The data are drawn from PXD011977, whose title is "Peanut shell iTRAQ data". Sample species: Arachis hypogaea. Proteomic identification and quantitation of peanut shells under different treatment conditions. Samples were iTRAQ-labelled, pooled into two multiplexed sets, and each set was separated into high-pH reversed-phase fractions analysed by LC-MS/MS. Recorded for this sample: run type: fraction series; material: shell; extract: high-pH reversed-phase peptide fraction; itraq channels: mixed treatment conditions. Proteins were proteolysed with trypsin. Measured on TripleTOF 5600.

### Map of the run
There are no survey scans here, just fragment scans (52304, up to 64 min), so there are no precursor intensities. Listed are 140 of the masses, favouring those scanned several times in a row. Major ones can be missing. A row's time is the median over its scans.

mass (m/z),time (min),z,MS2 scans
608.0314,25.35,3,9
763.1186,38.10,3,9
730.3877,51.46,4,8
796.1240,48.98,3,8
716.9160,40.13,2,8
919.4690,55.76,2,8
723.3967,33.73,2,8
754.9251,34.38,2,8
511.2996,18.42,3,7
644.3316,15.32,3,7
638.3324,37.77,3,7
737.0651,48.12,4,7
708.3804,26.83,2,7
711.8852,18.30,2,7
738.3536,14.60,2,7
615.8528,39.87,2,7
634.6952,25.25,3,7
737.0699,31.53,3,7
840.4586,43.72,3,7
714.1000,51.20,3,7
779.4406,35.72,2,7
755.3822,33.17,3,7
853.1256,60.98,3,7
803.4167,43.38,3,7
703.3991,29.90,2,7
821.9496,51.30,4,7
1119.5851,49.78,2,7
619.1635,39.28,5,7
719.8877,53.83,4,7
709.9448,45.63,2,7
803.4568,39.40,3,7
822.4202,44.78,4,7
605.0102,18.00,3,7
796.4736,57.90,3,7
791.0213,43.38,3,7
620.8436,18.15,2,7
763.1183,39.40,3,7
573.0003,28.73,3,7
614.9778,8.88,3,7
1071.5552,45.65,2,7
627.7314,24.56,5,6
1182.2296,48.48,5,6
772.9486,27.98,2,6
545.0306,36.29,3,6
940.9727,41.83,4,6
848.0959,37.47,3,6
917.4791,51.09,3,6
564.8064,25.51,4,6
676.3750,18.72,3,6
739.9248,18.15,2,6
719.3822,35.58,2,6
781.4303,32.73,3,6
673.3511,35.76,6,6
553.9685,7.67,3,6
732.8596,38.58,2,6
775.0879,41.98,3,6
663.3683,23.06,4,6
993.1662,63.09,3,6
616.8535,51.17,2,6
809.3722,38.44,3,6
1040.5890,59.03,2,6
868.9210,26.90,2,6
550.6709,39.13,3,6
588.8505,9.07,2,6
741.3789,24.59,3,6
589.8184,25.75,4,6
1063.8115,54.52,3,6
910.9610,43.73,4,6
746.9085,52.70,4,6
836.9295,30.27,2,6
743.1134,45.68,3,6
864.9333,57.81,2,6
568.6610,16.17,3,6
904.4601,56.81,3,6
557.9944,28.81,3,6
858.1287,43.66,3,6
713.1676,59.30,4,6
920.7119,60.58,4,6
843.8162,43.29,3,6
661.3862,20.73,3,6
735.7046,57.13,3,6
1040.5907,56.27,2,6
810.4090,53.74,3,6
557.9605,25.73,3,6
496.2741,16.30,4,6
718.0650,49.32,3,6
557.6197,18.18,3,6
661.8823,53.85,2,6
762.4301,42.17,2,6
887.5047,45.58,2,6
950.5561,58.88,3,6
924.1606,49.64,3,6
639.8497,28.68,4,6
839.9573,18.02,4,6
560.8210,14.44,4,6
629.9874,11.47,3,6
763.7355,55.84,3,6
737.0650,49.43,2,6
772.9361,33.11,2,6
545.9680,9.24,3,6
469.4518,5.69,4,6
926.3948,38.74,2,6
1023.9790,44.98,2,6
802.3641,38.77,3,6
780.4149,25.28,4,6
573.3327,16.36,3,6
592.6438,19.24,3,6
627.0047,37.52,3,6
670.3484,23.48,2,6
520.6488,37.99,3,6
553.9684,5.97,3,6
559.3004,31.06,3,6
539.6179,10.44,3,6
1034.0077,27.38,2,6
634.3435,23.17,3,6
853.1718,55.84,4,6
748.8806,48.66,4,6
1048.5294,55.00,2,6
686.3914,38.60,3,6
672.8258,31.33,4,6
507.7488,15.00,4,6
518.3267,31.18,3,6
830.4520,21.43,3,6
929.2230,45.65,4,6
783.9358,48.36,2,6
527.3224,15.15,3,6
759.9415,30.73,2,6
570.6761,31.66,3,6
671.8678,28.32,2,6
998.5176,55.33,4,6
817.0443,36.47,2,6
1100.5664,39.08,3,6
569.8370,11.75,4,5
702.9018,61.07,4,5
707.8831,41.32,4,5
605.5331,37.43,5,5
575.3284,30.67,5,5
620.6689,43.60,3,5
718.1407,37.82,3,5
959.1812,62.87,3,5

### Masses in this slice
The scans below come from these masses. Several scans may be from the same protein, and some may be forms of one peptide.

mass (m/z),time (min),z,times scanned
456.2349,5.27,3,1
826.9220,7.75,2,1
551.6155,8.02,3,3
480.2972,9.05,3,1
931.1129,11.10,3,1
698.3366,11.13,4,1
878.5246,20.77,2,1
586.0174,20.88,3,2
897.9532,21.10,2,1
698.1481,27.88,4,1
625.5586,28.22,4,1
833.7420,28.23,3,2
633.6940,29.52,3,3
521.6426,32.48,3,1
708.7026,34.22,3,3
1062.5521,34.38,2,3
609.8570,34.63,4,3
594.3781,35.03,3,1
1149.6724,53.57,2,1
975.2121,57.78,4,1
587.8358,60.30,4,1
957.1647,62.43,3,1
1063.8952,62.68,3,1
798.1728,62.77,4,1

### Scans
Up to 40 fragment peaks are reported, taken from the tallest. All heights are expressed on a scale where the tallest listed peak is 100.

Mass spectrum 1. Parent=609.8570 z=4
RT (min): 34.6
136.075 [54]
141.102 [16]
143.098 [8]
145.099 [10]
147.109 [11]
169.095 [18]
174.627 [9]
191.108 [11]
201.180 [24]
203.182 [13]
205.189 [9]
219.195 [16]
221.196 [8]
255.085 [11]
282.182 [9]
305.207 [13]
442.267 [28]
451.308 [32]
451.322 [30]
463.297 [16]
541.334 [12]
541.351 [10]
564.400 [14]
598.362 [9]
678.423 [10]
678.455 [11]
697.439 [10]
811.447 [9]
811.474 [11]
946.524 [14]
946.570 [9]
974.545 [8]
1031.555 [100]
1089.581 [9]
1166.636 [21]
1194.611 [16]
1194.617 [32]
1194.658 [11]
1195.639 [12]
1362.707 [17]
Assignments: 451.322 y1 +K[iTRAQ8plex], 564.400 y2 +L, 678.455 y3 +N, 442.267 b1 +[iTRAQ8plex]-H, 541.334 b2 +V, 598.362 b3 +G, 697.439 b4 +V, 811.474 b6 +GG, 974.545 b7 +Y, 1031.555 b8 +G, 1194.617 b9 +Y, 1362.707 b11 +PA, 282.182 int(PAL), 136.075 Y immonium
Possible identities:
1. [iTRAQ8plex]-HVGVGGYGYPALVALNLK[iTRAQ8plex] | 99%

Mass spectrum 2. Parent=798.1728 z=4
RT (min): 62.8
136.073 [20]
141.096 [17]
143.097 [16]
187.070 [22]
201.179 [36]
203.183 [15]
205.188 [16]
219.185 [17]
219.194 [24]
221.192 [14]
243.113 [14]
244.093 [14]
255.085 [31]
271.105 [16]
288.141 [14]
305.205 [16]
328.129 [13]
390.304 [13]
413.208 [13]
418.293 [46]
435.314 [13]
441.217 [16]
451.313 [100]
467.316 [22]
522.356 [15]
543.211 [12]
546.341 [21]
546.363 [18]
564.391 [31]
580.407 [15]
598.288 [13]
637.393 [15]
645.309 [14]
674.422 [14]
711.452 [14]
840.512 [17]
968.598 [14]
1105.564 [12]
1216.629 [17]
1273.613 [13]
Assignments: 451.313 y1 +K[iTRAQ8plex], 564.391 y2 +L, 840.512 y4 +EF, 418.293 b1 +[iTRAQ8plex]-L, 546.363 b2 +Q, 674.422 b3 +Q, 1216.629 b10, 390.304 a1, 244.093 int(GGE)
Possible identities:
1. [iTRAQ8plex]-LQQGGGGGEQGGFLGM[Oxidation]VGSLAQEFLK[iTRAQ8plex] | 90%

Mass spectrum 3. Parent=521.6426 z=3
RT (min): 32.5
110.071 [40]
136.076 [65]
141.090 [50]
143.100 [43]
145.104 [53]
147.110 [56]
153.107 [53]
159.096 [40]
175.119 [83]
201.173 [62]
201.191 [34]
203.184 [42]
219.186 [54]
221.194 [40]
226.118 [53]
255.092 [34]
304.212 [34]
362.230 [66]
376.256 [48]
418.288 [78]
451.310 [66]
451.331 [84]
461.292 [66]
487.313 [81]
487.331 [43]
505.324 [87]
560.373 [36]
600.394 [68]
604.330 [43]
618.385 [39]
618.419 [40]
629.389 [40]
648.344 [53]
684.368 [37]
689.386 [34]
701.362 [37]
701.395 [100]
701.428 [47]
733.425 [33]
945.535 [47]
Assignments: 175.119 y1 +R, 604.330 y5, 701.395 y6 +P, 505.324 b2 +[iTRAQ8plex]-IS, 618.419 b3 +L, 684.368 y6-NH3, 487.313 b2-H2O, 600.394 b3-H2O
Possible identities:
1. [iTRAQ8plex]-ISLPFPQSTLR | 80%
2. anything else | 20%

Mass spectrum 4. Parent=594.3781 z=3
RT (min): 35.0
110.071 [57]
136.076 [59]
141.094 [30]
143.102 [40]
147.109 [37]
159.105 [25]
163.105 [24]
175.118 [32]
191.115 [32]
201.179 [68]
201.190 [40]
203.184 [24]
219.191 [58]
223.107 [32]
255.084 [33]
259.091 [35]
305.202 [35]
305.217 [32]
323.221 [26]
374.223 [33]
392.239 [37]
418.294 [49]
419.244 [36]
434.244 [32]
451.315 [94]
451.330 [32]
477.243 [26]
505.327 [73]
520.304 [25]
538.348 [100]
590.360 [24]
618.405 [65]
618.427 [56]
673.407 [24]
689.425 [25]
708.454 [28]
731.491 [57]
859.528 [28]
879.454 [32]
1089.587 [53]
Assignments: 451.315 y1 +K[iTRAQ8plex], 538.348 y2 +S, 708.454 y4 +AV, 392.239 b1 +[iTRAQ8plex]-S, 505.327 b2 +I, 618.405 b3 +L, 731.491 b4 +I
Possible identities:
1. [iTRAQ8plex]-SILIQLTAVSK[iTRAQ8plex] | 99%

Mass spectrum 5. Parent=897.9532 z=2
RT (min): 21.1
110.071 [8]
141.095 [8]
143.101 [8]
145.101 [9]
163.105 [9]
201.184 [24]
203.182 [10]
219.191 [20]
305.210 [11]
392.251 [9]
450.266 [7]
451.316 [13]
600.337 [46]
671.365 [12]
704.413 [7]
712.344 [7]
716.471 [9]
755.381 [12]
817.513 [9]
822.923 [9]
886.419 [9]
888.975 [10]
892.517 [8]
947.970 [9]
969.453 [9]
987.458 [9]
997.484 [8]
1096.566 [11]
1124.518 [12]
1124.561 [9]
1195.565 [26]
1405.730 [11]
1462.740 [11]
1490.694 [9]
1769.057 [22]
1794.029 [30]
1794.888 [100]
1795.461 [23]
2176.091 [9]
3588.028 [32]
Assignments: 600.337 y6, 671.365 y7 +A, 392.251 b1 +[iTRAQ8plex]-S, 755.381 b4 +AEY, 886.419 b5 +M, 987.458 b6 +T, 1124.518 b7 +H, 1195.565 b8 +A, 1405.730 b10 +PL, 1462.740 b11 +G, 969.453 b6-H2O, 822.923 b13-H2O++, 1794.888 prec, 110.071 H immonium, 305.210 whole tag
Possible identities:
1. [iTRAQ8plex]-SAEYMTHAPLGSLN | 99%

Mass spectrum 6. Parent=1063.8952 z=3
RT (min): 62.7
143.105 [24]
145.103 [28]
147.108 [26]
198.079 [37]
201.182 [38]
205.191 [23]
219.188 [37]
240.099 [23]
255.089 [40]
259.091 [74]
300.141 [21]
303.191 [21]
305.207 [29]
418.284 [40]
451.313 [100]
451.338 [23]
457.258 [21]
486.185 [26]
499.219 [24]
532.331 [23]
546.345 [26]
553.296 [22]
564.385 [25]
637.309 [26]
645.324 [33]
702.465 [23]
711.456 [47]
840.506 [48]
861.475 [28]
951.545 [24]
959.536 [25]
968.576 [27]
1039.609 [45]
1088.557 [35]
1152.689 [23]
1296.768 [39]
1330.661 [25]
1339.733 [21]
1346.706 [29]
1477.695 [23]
Assignments: 451.313 y1 +K[iTRAQ8plex], 840.506 y4 +EFL, 968.576 y5 +Q, 1039.609 y6 +A, 1152.689 y7 +L, 1296.768 y9 +GS, 546.345 b2 +[iTRAQ8plex]-LQ, 959.536 b8, 1088.557 b9 +E, 1330.661 b12 +QGG, 951.545 y5-NH3
Possible identities:
1. [iTRAQ8plex]-LQQGGGGGEQGGFLGM[Oxidation]VGSLAQEFLK[iTRAQ8plex] | 90%

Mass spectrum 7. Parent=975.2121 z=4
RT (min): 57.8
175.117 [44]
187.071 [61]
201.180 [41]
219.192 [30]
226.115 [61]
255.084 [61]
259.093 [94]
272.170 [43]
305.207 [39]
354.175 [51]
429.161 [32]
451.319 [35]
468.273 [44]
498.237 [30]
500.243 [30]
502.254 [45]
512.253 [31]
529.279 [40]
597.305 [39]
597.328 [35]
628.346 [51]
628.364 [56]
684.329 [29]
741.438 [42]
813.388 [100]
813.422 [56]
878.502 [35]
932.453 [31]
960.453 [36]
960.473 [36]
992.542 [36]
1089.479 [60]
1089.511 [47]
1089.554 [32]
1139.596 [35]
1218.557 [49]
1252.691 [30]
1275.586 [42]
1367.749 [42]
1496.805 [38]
Assignments: 175.117 y1 +R, 272.170 y2 +P, 529.279 y4 +WA, 628.364 y5 +V, 741.438 y6 +I, 878.502 y7 +H, 992.542 y8 +N, 1139.596 y9 +F, 1252.691 y10 +L, 1367.749 y11 +D, 813.422 y13++ +EE, 468.273 b1 +[iTRAQ8plex]-Y, 597.328 b2 +E, 813.388 b4 +SE, 960.453 b5 +F, 1089.511 b6 +E, 1218.557 b7 +E, 1275.586 b8 +G, 512.253 y4-NH3, 187.071 int(EG), 259.093 int(EE), 354.175 int(PQQ)
Possible identities:
1. [iTRAQ8plex]-YESEFEEGEGVLDPQQMEEDLFNHIVWAPR | 99%

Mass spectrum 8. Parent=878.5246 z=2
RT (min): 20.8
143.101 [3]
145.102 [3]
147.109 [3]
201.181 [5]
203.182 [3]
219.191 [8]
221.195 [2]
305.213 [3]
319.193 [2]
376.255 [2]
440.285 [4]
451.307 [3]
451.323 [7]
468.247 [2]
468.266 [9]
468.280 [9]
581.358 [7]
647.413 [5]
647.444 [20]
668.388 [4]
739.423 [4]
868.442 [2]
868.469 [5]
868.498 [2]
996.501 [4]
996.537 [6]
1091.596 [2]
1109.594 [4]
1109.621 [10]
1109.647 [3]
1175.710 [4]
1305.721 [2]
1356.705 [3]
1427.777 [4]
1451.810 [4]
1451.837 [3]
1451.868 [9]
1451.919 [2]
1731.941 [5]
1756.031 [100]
Assignments: 451.323 y1 +K[iTRAQ8plex], 647.444 y3 +PV, 1175.710 y8, 468.280 b1 +[iTRAQ8plex]-Y, 581.358 b2 +I, 668.388 b3 +S, 739.423 b4 +A, 868.469 b5 +E, 996.537 b6 +Q, 1109.621 b7 +L, 1305.721 b9 +PV, 1091.596 b7-H2O, 440.285 a1, 468.247 int(EQLP), 305.213 whole tag
Possible identities:
1. [iTRAQ8plex]-YISAEQLPVK[iTRAQ8plex] | 99%

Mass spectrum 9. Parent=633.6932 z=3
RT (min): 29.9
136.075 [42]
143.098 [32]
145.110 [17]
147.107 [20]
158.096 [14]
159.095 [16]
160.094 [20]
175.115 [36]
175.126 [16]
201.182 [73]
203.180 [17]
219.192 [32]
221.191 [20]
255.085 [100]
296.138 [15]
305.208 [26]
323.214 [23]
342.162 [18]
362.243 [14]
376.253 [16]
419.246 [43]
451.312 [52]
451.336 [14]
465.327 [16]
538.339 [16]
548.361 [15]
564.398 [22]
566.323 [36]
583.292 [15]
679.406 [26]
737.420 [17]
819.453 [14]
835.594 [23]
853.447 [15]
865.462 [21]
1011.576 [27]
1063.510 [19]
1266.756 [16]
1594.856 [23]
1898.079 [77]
Assignments: 1063.510 y9, 1266.756 b6
Possible identities:
1. [iTRAQ8plex]-K[iTRAQ8plex]VAEVMETIDR | 60%
2. anything else | 40%

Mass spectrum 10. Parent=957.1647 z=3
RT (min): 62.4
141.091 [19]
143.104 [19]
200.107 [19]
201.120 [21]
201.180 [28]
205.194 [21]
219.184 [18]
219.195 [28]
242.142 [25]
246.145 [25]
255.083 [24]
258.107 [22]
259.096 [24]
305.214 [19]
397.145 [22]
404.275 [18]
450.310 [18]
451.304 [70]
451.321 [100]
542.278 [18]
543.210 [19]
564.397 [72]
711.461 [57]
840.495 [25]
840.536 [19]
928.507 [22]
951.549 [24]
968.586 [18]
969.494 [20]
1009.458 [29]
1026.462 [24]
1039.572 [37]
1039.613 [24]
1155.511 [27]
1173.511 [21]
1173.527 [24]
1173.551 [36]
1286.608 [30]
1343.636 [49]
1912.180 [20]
Against scan 6, the neutral mass is about 320.19 Da lighter. Recurring here: that scan's y1, y5 and y6.
Assignments: 451.321 y1 +K[iTRAQ8plex], 564.397 y2 +L, 711.461 y3 +F, 968.586 y5 +QE, 1039.613 y6 +A, 1026.462 b12, 1173.527 b13 +F, 1286.608 b14 +L, 1343.636 b15 +G, 951.549 y5-NH3, 1155.511 b13-H2O, 305.214 whole tag
Possible identities:
1. LQQGGGGGEQGGFLGMVGSLAQEFLK[iTRAQ8plex] | 90%

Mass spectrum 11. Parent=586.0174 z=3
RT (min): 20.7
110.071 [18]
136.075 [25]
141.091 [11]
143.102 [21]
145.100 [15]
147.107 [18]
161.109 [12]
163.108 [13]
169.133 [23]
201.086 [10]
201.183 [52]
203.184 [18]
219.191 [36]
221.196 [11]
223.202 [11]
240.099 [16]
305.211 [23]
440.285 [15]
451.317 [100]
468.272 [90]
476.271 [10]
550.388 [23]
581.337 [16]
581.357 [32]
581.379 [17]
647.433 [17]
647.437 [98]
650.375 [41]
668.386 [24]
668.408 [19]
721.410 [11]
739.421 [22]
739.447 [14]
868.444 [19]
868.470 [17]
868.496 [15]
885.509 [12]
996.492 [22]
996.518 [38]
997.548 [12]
The same neutral mass as scan 8, in a different charge state and at about the same time. The peaks in common include scan 8's b1, b2, b3, b4, b5, b6, y1 and y3.
Assignments: 451.317 y1 +K[iTRAQ8plex], 550.388 y2 +V, 647.437 y3 +P, 468.272 b1 +[iTRAQ8plex]-Y, 581.357 b2 +I, 668.386 b3 +S, 739.421 b4 +A, 868.470 b5 +E, 996.518 b6 +Q, 650.375 b3-H2O, 721.410 b4-H2O, 440.285 a1, 201.086 int(AE), 136.075 Y immonium, 305.211 whole tag
Possible identities:
1. [iTRAQ8plex]-YISAEQLPVK[iTRAQ8plex] | 99%

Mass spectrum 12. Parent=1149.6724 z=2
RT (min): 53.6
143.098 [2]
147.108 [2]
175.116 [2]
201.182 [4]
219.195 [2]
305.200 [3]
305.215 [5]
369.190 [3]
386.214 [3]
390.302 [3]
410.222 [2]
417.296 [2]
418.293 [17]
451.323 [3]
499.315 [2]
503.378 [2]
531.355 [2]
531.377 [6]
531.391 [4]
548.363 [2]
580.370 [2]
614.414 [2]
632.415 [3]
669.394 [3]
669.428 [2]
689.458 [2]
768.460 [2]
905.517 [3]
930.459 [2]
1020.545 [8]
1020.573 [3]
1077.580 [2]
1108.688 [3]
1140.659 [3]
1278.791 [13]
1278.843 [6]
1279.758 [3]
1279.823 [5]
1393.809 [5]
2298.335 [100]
Assignments: 175.116 y1 +R, 386.214 y3 +PN, 669.394 y6 +GIL, 768.460 y7 +V, 1108.688 y10 +INL, 1278.791 y12 +GI, 1393.809 y13 +N[Deamidated], 418.293 b1 +[iTRAQ8plex]-I, 531.377 b2 +I, 632.415 b3 +T, 689.458 b4 +G, 905.517 b6 +SE, 1020.545 b7 +N[Deamidated], 1077.580 b8 +G, 369.190 y3-NH3, 614.414 b3-H2O, 390.302 a1, 503.378 a2, 1140.659 prec-H2O++
Possible identities:
1. [iTRAQ8plex]-IITGSEN[Deamidated]GIINLVGILPNR | 99%

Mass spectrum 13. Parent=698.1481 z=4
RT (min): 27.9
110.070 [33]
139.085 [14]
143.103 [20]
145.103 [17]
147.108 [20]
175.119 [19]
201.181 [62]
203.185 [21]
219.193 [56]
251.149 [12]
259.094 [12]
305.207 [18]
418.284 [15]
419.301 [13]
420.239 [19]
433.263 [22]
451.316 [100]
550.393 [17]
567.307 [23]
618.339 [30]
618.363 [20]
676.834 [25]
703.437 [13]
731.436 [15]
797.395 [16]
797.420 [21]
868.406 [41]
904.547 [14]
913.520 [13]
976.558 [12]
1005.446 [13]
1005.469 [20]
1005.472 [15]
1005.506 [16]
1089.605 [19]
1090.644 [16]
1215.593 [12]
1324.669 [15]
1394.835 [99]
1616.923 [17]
Assignments: 451.316 y1 +K[iTRAQ8plex], 1616.923 y8, 433.263 b1 +[iTRAQ8plex]-Q, 618.363 b3 +AN, 731.436 b4 +I, 703.437 a4
Possible identities:
1. [iTRAQ8plex]-QANITVELFNVEK[iTRAQ8plex]EDK[iTRAQ8plex] | 90%

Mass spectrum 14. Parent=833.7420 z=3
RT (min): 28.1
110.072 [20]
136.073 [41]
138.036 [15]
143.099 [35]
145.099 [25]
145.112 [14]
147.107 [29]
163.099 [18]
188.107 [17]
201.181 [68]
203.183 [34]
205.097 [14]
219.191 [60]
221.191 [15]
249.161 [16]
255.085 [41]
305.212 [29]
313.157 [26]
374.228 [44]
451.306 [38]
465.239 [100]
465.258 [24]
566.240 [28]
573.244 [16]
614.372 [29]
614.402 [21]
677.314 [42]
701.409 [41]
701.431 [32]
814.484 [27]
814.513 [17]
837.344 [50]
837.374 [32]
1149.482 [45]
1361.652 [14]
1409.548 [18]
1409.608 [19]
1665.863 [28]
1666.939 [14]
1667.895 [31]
Assignments: 451.306 y1 +K[iTRAQ8plex], 614.372 y2 +Y, 701.409 y3 +S, 814.484 y4 +I, 465.239 b1 +[iTRAQ8plex]-C[Carbamidomethyl], 677.314 b3 +PD, 837.344 b4 +C[Carbamidomethyl], 1149.482 b7 +PNT, 1409.548 b9 +ME, 136.073 Y immonium
Possible identities:
1. [iTRAQ8plex]-C[Carbamidomethyl]PDC[Carbamidomethyl]PNTMEIYISYK[iTRAQ8plex] | 99%

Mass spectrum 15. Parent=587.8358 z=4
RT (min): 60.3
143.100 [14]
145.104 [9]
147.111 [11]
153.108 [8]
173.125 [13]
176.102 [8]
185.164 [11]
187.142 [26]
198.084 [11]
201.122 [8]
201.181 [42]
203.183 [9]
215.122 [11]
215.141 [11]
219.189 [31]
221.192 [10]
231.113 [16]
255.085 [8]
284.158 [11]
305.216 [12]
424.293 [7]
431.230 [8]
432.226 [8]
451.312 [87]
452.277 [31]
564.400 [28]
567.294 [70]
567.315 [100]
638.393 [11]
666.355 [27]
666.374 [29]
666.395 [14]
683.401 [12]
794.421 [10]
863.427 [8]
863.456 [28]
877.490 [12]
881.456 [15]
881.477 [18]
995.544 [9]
Assignments: 451.312 y1 +K[iTRAQ8plex], 564.400 y2 +L, 452.277 b1 +[iTRAQ8plex]-F, 567.315 b2 +D, 666.374 b3 +V, 794.421 b4 +Q, 881.477 b5 +S, 877.490 y5-NH3, 863.456 b5-H2O, 424.293 a1, 638.393 a3, 201.122 int(SL)
Possible identities:
1. [iTRAQ8plex]-FDVQSLFTLVDNTLK[iTRAQ8plex] | 99%

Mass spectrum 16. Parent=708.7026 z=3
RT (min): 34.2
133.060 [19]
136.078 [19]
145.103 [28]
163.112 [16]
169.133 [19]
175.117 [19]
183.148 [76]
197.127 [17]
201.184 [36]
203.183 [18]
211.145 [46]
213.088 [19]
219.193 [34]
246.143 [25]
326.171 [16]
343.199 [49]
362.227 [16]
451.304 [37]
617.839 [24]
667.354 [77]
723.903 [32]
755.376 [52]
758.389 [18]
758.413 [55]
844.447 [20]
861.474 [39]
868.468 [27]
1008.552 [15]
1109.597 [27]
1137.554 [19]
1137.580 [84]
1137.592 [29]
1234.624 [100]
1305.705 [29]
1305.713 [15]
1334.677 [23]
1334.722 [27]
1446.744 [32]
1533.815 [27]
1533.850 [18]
Assignments: 133.060 y1 +N, 246.143 y2 +L, 343.199 y3 +P, 362.227 b1 +[iTRAQ8plex]-G, 861.474 b5, 1008.552 b6 +F, 1137.580 b7 +E, 1234.624 b8 +P, 667.354 b9++ +V, 723.903 b10++ +L, 1533.815 b11 +S, 326.171 y3-NH3, 844.447 b5-NH3, 758.413 b11-H2O++, 169.133 int(PV-CO), 183.148 int(PL-CO), 197.127 int(PV), 211.145 int(PL)
Possible identities:
1. [iTRAQ8plex]-GIDRDFEPVLSM[Oxidation]TPLN | 99%

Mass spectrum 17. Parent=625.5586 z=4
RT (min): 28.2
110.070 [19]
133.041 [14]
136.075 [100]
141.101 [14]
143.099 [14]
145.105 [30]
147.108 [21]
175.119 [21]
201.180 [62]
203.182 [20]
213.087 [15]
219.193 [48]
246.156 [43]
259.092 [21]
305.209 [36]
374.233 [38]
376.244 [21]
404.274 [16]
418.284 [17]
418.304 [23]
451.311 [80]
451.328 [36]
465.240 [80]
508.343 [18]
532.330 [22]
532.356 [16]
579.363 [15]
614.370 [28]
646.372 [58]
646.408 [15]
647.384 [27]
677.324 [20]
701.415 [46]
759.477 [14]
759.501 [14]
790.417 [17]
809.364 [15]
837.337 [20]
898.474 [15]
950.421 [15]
Same neutral mass as scan 14, in a different charge state and at about the same time. Recurring here: scan 14's b1, b3, b4, y1, y2 and y3.
Assignments: 451.311 y1 +K[iTRAQ8plex], 614.370 y2 +Y, 701.415 y3 +S, 465.240 b1 +[iTRAQ8plex]-C[Carbamidomethyl], 677.324 b3 +PD, 837.337 b4 +C[Carbamidomethyl], 133.041 C(cam) immonium, 136.075 Y immonium, 305.209 whole tag
Possible identities:
1. [iTRAQ8plex]-C[Carbamidomethyl]PDC[Carbamidomethyl]PNTMEIYISYK[iTRAQ8plex] | 90%

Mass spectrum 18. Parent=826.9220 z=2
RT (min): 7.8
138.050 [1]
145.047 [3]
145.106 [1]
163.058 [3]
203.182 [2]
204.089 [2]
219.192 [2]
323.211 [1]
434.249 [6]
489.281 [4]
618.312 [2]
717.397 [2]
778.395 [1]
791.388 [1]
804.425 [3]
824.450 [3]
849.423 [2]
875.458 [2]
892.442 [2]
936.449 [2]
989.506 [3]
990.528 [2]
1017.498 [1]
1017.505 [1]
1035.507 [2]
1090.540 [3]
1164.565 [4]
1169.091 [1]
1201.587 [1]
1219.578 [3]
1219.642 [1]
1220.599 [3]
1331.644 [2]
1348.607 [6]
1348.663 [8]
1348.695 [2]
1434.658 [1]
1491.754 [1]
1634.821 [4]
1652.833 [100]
Assignments: 489.281 y4, 618.312 y5 +E, 717.397 y6 +V, 804.425 y7 +S, 875.458 y8 +A, 989.506 y9 +N, 1090.540 y10 +T, 1219.578 y11 +E, 434.249 b1 +[iTRAQ8plex]-E, 778.395 b4 +ETN, 849.423 b5 +A, 936.449 b6 +S, 1035.507 b7 +V, 1164.565 b8 +E, 1201.587 y11-H2O, 1017.505 b7-H2O, 1652.833 prec
Possible identities:
1. [iTRAQ8plex]-EETNASVELNSR | 99%

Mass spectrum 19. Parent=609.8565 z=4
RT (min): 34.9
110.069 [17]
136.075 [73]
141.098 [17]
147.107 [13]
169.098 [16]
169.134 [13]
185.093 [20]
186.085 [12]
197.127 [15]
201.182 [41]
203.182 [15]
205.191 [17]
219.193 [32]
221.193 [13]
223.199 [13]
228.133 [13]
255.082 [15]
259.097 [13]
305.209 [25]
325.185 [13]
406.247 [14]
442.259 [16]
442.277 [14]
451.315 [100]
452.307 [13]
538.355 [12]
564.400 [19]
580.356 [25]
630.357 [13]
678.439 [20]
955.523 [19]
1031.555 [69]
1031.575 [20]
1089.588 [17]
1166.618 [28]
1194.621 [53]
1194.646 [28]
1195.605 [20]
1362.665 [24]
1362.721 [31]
The same precursor as scan 1 and at about the same time. Shared peaks include scan 1's b1, b8, b9, b11, y1, y2 and y3.
Assignments: 451.315 y1 +K[iTRAQ8plex], 564.400 y2 +L, 678.439 y3 +N, 442.277 b1 +[iTRAQ8plex]-H, 406.247 b6++, 1031.555 b8 +YG, 1194.621 b9 +Y, 1362.721 b11 +PA, 580.356 b3-H2O, 1166.618 a9, 169.098 int(PA), 228.133 int(LN), 110.069 H immonium, 136.075 Y immonium
Possible identities:
1. [iTRAQ8plex]-HVGVGGYGYPALVALNLK[iTRAQ8plex] | 90%

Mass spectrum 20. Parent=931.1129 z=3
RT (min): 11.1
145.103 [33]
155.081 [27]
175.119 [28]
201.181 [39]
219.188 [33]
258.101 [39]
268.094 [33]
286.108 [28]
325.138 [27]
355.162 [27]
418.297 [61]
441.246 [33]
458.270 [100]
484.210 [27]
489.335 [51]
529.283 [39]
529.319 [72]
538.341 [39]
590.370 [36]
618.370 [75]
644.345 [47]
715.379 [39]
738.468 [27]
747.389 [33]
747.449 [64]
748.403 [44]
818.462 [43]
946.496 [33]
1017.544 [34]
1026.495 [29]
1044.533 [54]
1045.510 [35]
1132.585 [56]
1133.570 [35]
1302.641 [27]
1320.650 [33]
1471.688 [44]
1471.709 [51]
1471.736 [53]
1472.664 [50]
Assignments: 175.119 y1 +R, 458.270 y4 +PVS, 529.319 y5 +A, 644.345 y6 +D, 715.379 y7 +A, 1471.688 y15, 418.297 b1 +[iTRAQ8plex]-L, 489.335 b2 +A, 618.370 b3 +E, 818.462 b5 +EA, 1017.544 b7 +QA, 1132.585 b8 +N[Deamidated], 1320.650 b10 +ST, 441.246 y4-NH3, 1026.495 y10-H2O, 1302.641 b10-H2O, 590.370 a3, 155.081 int(PG), 355.162 int(ADAP)
Possible identities:
1. [iTRAQ8plex]-LAEEAQAN[Deamidated]STPGGSESQNADAPVSR | 85%
2. anything else | 15%

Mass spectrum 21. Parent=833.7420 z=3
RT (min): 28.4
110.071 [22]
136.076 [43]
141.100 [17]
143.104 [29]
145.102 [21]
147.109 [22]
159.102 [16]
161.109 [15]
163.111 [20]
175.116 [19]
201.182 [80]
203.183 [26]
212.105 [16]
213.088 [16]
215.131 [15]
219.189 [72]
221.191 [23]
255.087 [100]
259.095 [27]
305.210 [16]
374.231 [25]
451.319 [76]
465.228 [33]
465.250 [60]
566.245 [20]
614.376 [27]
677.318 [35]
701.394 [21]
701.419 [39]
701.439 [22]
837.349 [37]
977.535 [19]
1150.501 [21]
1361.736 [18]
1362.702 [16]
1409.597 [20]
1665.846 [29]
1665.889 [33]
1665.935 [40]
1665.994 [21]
The same precursor as scan 14 and at about the same time. Recurring here: scan 14's b1, b3, b4, y2 and y3.
Assignments: 451.319 y1 +K[iTRAQ8plex], 614.376 y2 +Y, 701.419 y3 +S, 465.250 b1 +[iTRAQ8plex]-C[Carbamidomethyl], 677.318 b3 +PD, 837.349 b4 +C[Carbamidomethyl], 1409.597 b9, 136.076 Y immonium
Possible identities:
1. [iTRAQ8plex]-C[Carbamidomethyl]PDC[Carbamidomethyl]PNTMEIYISYK[iTRAQ8plex] | 99%

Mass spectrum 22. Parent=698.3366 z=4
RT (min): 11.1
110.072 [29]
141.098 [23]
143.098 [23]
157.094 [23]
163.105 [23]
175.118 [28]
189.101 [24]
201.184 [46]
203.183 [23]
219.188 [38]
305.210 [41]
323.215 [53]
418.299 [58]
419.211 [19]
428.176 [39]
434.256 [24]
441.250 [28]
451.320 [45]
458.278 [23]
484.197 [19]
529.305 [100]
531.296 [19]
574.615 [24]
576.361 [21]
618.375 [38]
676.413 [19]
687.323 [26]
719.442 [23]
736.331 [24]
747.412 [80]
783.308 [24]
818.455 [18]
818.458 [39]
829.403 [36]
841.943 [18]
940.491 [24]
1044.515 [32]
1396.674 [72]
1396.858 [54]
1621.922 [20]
Against scan 20, this peptide measures about 1.00 Da lighter. Recurring here: scan 20's b1, b3, b5, y1 and y4.
Assignments: 175.118 y1 +R, 458.278 y4 +PVS, 529.305 y5 +A, 829.403 y8 +NAD, 1044.515 y10 +SQ, 736.331 y15++, 418.299 b1 +[iTRAQ8plex]-L, 618.375 b3 +AE, 747.412 b4 +E, 818.455 b5 +A, 441.250 y4-NH3, 428.176 int(PGGSE), 305.210 whole tag
Possible identities:
1. [iTRAQ8plex]-LAEEAQANSTPGGSESQNADAPVSR | 90%

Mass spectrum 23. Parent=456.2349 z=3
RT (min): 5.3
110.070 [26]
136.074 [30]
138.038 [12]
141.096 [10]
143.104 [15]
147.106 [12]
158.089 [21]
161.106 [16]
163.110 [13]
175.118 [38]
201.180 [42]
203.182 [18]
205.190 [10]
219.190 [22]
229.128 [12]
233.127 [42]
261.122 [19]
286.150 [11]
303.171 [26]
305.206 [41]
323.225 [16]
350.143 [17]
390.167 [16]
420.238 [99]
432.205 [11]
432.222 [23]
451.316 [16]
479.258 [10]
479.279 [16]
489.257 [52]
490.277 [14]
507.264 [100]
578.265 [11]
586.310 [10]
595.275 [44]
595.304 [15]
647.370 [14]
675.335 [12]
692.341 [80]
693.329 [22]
Assignments: 175.118 y1 +R, 432.222 y4 +EGA, 595.275 y5 +Y, 692.341 y6 +P, 420.238 b1 +[iTRAQ8plex]-D, 507.264 b2 +S, 229.128 y2-NH3, 286.150 y3-NH3, 578.265 y5-NH3, 489.257 b2-H2O, 586.310 b3-H2O, 479.279 a2, 233.127 int(PY-CO), 261.122 int(PY), 390.167 int(PYE), 136.074 Y immonium
Possible identities:
1. [iTRAQ8plex]-DSPAPYEGAR | 99%

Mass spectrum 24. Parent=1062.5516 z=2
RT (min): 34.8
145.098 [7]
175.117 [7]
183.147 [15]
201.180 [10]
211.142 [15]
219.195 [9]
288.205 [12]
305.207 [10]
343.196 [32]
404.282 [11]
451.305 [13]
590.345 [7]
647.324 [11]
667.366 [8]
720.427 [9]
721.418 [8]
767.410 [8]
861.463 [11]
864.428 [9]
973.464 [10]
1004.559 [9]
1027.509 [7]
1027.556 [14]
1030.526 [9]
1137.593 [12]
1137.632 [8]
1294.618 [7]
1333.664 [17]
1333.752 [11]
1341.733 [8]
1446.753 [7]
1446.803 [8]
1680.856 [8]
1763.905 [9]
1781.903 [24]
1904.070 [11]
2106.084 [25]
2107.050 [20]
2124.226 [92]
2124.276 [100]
The same neutral mass as scan 16, at another charge. Recurring here: that scan's b5, b7, b9++ and y3.
Assignments: 343.196 y3 +PLN, 590.345 b3 +[iTRAQ8plex]-GID, 861.463 b5 +RD, 1137.593 b7 +FE, 667.366 b9++ +PV, 1446.803 b10 +L, 767.410 b11++ +S, 1680.856 b12 +M[Oxidation], 1781.903 b13 +T, 1763.905 b13-H2O
Possible identities:
1. [iTRAQ8plex]-GIDRDFEPVLSM[Oxidation]TPLN | 99%

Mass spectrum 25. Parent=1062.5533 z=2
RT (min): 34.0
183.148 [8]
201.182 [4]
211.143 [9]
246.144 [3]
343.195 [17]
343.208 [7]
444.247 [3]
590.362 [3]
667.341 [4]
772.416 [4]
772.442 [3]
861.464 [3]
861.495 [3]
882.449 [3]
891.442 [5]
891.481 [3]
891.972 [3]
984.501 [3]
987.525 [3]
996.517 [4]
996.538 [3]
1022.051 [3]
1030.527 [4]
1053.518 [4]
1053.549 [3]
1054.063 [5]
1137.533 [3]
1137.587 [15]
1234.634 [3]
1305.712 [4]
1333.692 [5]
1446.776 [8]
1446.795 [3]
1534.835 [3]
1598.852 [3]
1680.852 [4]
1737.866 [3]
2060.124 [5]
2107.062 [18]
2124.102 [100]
The same precursor as scan 24. The peaks in common include scan 24's b5, b7, b10, b12 and y3.
Assignments: 246.144 y2 +LN, 343.195 y3 +P, 444.247 y4 +T, 987.525 y9, 861.464 b5, 1137.587 b7 +FE, 1234.634 b8 +P, 1333.692 b9 +V, 1446.795 b10 +L, 1680.852 b12 +SM[Oxidation], 891.442 b13++ +T, 996.517 b15++ +PL, 882.449 b13-H2O++, 1305.712 a9, 1053.549 prec-H2O++
Possible identities:
1. [iTRAQ8plex]-GIDRDFEPVLSM[Oxidation]TPLN | 99%

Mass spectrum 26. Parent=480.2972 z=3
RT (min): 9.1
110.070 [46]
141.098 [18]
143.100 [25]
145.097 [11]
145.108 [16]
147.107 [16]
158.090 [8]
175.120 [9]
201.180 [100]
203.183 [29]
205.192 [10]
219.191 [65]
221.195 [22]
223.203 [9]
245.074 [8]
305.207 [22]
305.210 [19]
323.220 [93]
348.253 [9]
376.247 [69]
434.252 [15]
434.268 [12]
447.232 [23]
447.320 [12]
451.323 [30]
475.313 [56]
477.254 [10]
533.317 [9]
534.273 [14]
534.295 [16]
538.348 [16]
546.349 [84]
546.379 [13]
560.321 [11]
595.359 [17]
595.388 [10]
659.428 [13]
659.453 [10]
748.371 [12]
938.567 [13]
Assignments: 451.323 y1 +K[iTRAQ8plex], 538.348 y2 +S, 595.359 y3 +G, 376.247 b1 +[iTRAQ8plex]-A, 475.313 b2 +V, 546.349 b3 +A, 659.428 b4 +L, 348.253 a1, 447.320 a2, 305.210 whole tag
Possible identities:
1. [iTRAQ8plex]-AVALNAGSK[iTRAQ8plex] | 99%

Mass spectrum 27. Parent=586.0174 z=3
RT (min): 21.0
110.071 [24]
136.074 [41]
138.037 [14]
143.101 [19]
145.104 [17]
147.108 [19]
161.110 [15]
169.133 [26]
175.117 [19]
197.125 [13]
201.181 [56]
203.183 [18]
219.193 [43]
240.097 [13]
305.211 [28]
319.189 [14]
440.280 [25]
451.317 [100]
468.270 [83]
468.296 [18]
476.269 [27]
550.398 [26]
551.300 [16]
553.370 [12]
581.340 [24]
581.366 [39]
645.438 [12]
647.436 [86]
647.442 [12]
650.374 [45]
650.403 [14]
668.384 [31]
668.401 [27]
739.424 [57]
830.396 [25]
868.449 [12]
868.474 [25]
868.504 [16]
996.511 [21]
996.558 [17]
The same precursor as scan 11 and at about the same time. The peaks in common include that scan's b1, b2, b3, b4, b5, b6, y1 and y3.
Assignments: 451.317 y1 +K[iTRAQ8plex], 647.442 y3 +PV, 468.270 b1 +[iTRAQ8plex]-Y, 581.366 b2 +I, 668.384 b3 +S, 739.424 b4 +A, 868.474 b5 +E, 996.511 b6 +Q, 650.374 b3-H2O, 440.280 a1, 553.370 a2, 136.074 Y immonium, 305.211 whole tag
Possible identities:
1. [iTRAQ8plex]-YISAEQLPVK[iTRAQ8plex] | 99%

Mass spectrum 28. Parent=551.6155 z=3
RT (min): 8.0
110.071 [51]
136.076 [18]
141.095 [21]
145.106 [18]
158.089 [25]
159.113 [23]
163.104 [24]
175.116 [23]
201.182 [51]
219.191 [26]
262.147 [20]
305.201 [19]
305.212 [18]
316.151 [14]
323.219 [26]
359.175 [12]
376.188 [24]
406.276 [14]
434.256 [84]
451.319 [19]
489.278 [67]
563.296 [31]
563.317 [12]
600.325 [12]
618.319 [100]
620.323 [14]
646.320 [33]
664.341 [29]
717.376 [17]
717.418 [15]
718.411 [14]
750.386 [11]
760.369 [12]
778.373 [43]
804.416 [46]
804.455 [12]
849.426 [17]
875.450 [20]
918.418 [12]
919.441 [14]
Same neutral mass as scan 18, in a different charge state and at about the same time. Recurring here: that scan's b1, b5, y4, y5, y7 and y8.
Assignments: 175.116 y1 +R, 262.147 y2 +S, 376.188 y3 +N, 489.278 y4 +L, 618.319 y5 +E, 717.376 y6 +V, 804.416 y7 +S, 875.450 y8 +A, 434.256 b1 +[iTRAQ8plex]-E, 563.296 b2 +E, 664.341 b3 +T, 778.373 b4 +N, 849.426 b5 +A, 158.089 y1-NH3, 646.320 b3-H2O, 760.369 b4-H2O, 919.441 b6-NH3, 750.386 a4, 316.151 int(SVE), 305.212 whole tag
Possible identities:
1. [iTRAQ8plex]-EETNASVELNSR | 99%

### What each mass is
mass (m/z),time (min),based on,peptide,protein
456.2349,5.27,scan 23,[iTRAQ8plex]-DSPAPYEGAR,protein disulfide-isomerase (A0A444YDZ8)
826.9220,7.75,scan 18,[iTRAQ8plex]-EETNASVELNSR,protein disulfide-isomerase (A0A444YDZ8)
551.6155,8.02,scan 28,[iTRAQ8plex]-EETNASVELNSR,protein disulfide-isomerase (A0A444YDZ8)
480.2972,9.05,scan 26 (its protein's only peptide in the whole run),[iTRAQ8plex]-AVALNAGSK[iTRAQ8plex],Pro-apoptotic serine protease NMA111 (A0A445DQH7) (rests on one peptide)
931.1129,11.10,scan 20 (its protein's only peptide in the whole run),[iTRAQ8plex]-LAEEAQAN[Deamidated]STPGGSESQNADAPVSR,Protein ROOT HAIR DEFECTIVE 3 homolog (A0A444ZDK8) (rests on one peptide)
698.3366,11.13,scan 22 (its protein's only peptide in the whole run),[iTRAQ8plex]-LAEEAQANSTPGGSESQNADAPVSR,Protein ROOT HAIR DEFECTIVE 3 homolog (A0A444ZDK8) (rests on one peptide)
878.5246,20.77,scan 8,[iTRAQ8plex]-YISAEQLPVK[iTRAQ8plex],Patellin-3 (A0A445DT01)
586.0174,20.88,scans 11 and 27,[iTRAQ8plex]-YISAEQLPVK[iTRAQ8plex],Patellin-3 (A0A445DT01)
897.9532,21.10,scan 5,[iTRAQ8plex]-SAEYMTHAPLGSLN,Photosystem II D2 protein (A0A6B9V8M8)
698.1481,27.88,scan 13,[iTRAQ8plex]-QANITVELFNVEK[iTRAQ8plex]EDK[iTRAQ8plex],Protein SIEVE ELEMENT OCCLUSION B (A0A445BHW9)
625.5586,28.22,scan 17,[iTRAQ8plex]-C[Carbamidomethyl]PDC[Carbamidomethyl]PNTMEIYISYK[iTRAQ8plex],Protein SIEVE ELEMENT OCCLUSION B (A0A445BHW9)
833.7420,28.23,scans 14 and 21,[iTRAQ8plex]-C[Carbamidomethyl]PDC[Carbamidomethyl]PNTMEIYISYK[iTRAQ8plex],Protein SIEVE ELEMENT OCCLUSION B (A0A445BHW9)
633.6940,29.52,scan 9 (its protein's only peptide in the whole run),[iTRAQ8plex]-K[iTRAQ8plex]VAEVMETIDR (uncertain),"Protein-L-isoaspartate O-methyltransferase (A0A445AT92), if the peptide is right (rests on one peptide)"
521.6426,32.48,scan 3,[iTRAQ8plex]-ISLPFPQSTLR (uncertain),"aminodeoxychorismate lyase (A0A444Y468), if the peptide is right"
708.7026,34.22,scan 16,[iTRAQ8plex]-GIDRDFEPVLSM[Oxidation]TPLN,Photosystem II D2 protein (A0A6B9V8M8)
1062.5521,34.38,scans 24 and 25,[iTRAQ8plex]-GIDRDFEPVLSM[Oxidation]TPLN,Photosystem II D2 protein (A0A6B9V8M8)
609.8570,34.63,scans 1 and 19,[iTRAQ8plex]-HVGVGGYGYPALVALNLK[iTRAQ8plex],protein disulfide-isomerase (A0A444YDZ8)
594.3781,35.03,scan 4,[iTRAQ8plex]-SILIQLTAVSK[iTRAQ8plex],aminodeoxychorismate lyase (A0A444Y468)
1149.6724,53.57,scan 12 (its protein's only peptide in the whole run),[iTRAQ8plex]-IITGSEN[Deamidated]GIINLVGILPNR,Uncharacterized protein (A0A445BA50) (rests on one peptide)
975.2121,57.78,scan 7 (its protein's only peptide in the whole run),[iTRAQ8plex]-YESEFEEGEGVLDPQQMEEDLFNHIVWAPR,ycf2 (rests on one peptide)
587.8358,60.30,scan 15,[iTRAQ8plex]-FDVQSLFTLVDNTLK[iTRAQ8plex],a variant or close relative of Protein SIEVE ELEMENT OCCLUSION B (A0A445BHW9)
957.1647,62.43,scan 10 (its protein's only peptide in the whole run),LQQGGGGGEQGGFLGMVGSLAQEFLK[iTRAQ8plex],Peptidase C14 caspase domain-containing protein (A0A445AYU9) (rests on one peptide)
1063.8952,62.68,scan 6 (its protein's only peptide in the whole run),[iTRAQ8plex]-LQQGGGGGEQGGFLGM[Oxidation]VGSLAQEFLK[iTRAQ8plex],Peptidase C14 caspase domain-containing protein (A0A445AYU9) (rests on one peptide)
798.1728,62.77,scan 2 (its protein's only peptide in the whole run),[iTRAQ8plex]-LQQGGGGGEQGGFLGM[Oxidation]VGSLAQEFLK[iTRAQ8plex],Peptidase C14 caspase domain-containing protein (A0A445AYU9) (rests on one peptide)

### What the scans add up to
- Scans 1, 18, 19, 23 and 28: 3 peptides of protein disulfide-isomerase (Ahy_B07g088217, A0A444YDZ8). These scans cover residues 169-180, 256-265 and 357-374 of its 448 residues.
- Scans 5, 16, 24 and 25: 2 peptides of Photosystem II D2 protein (DS421_19g655850, A0A6B9V8M8). These scans cover residues 605-618 and 671-686 of its 686 residues.
- Scans 13, 14, 15, 17 and 21: 3 peptides of Protein SIEVE ELEMENT OCCLUSION B (Ahy_A09g043248, A0A445BHW9) or of its close relatives.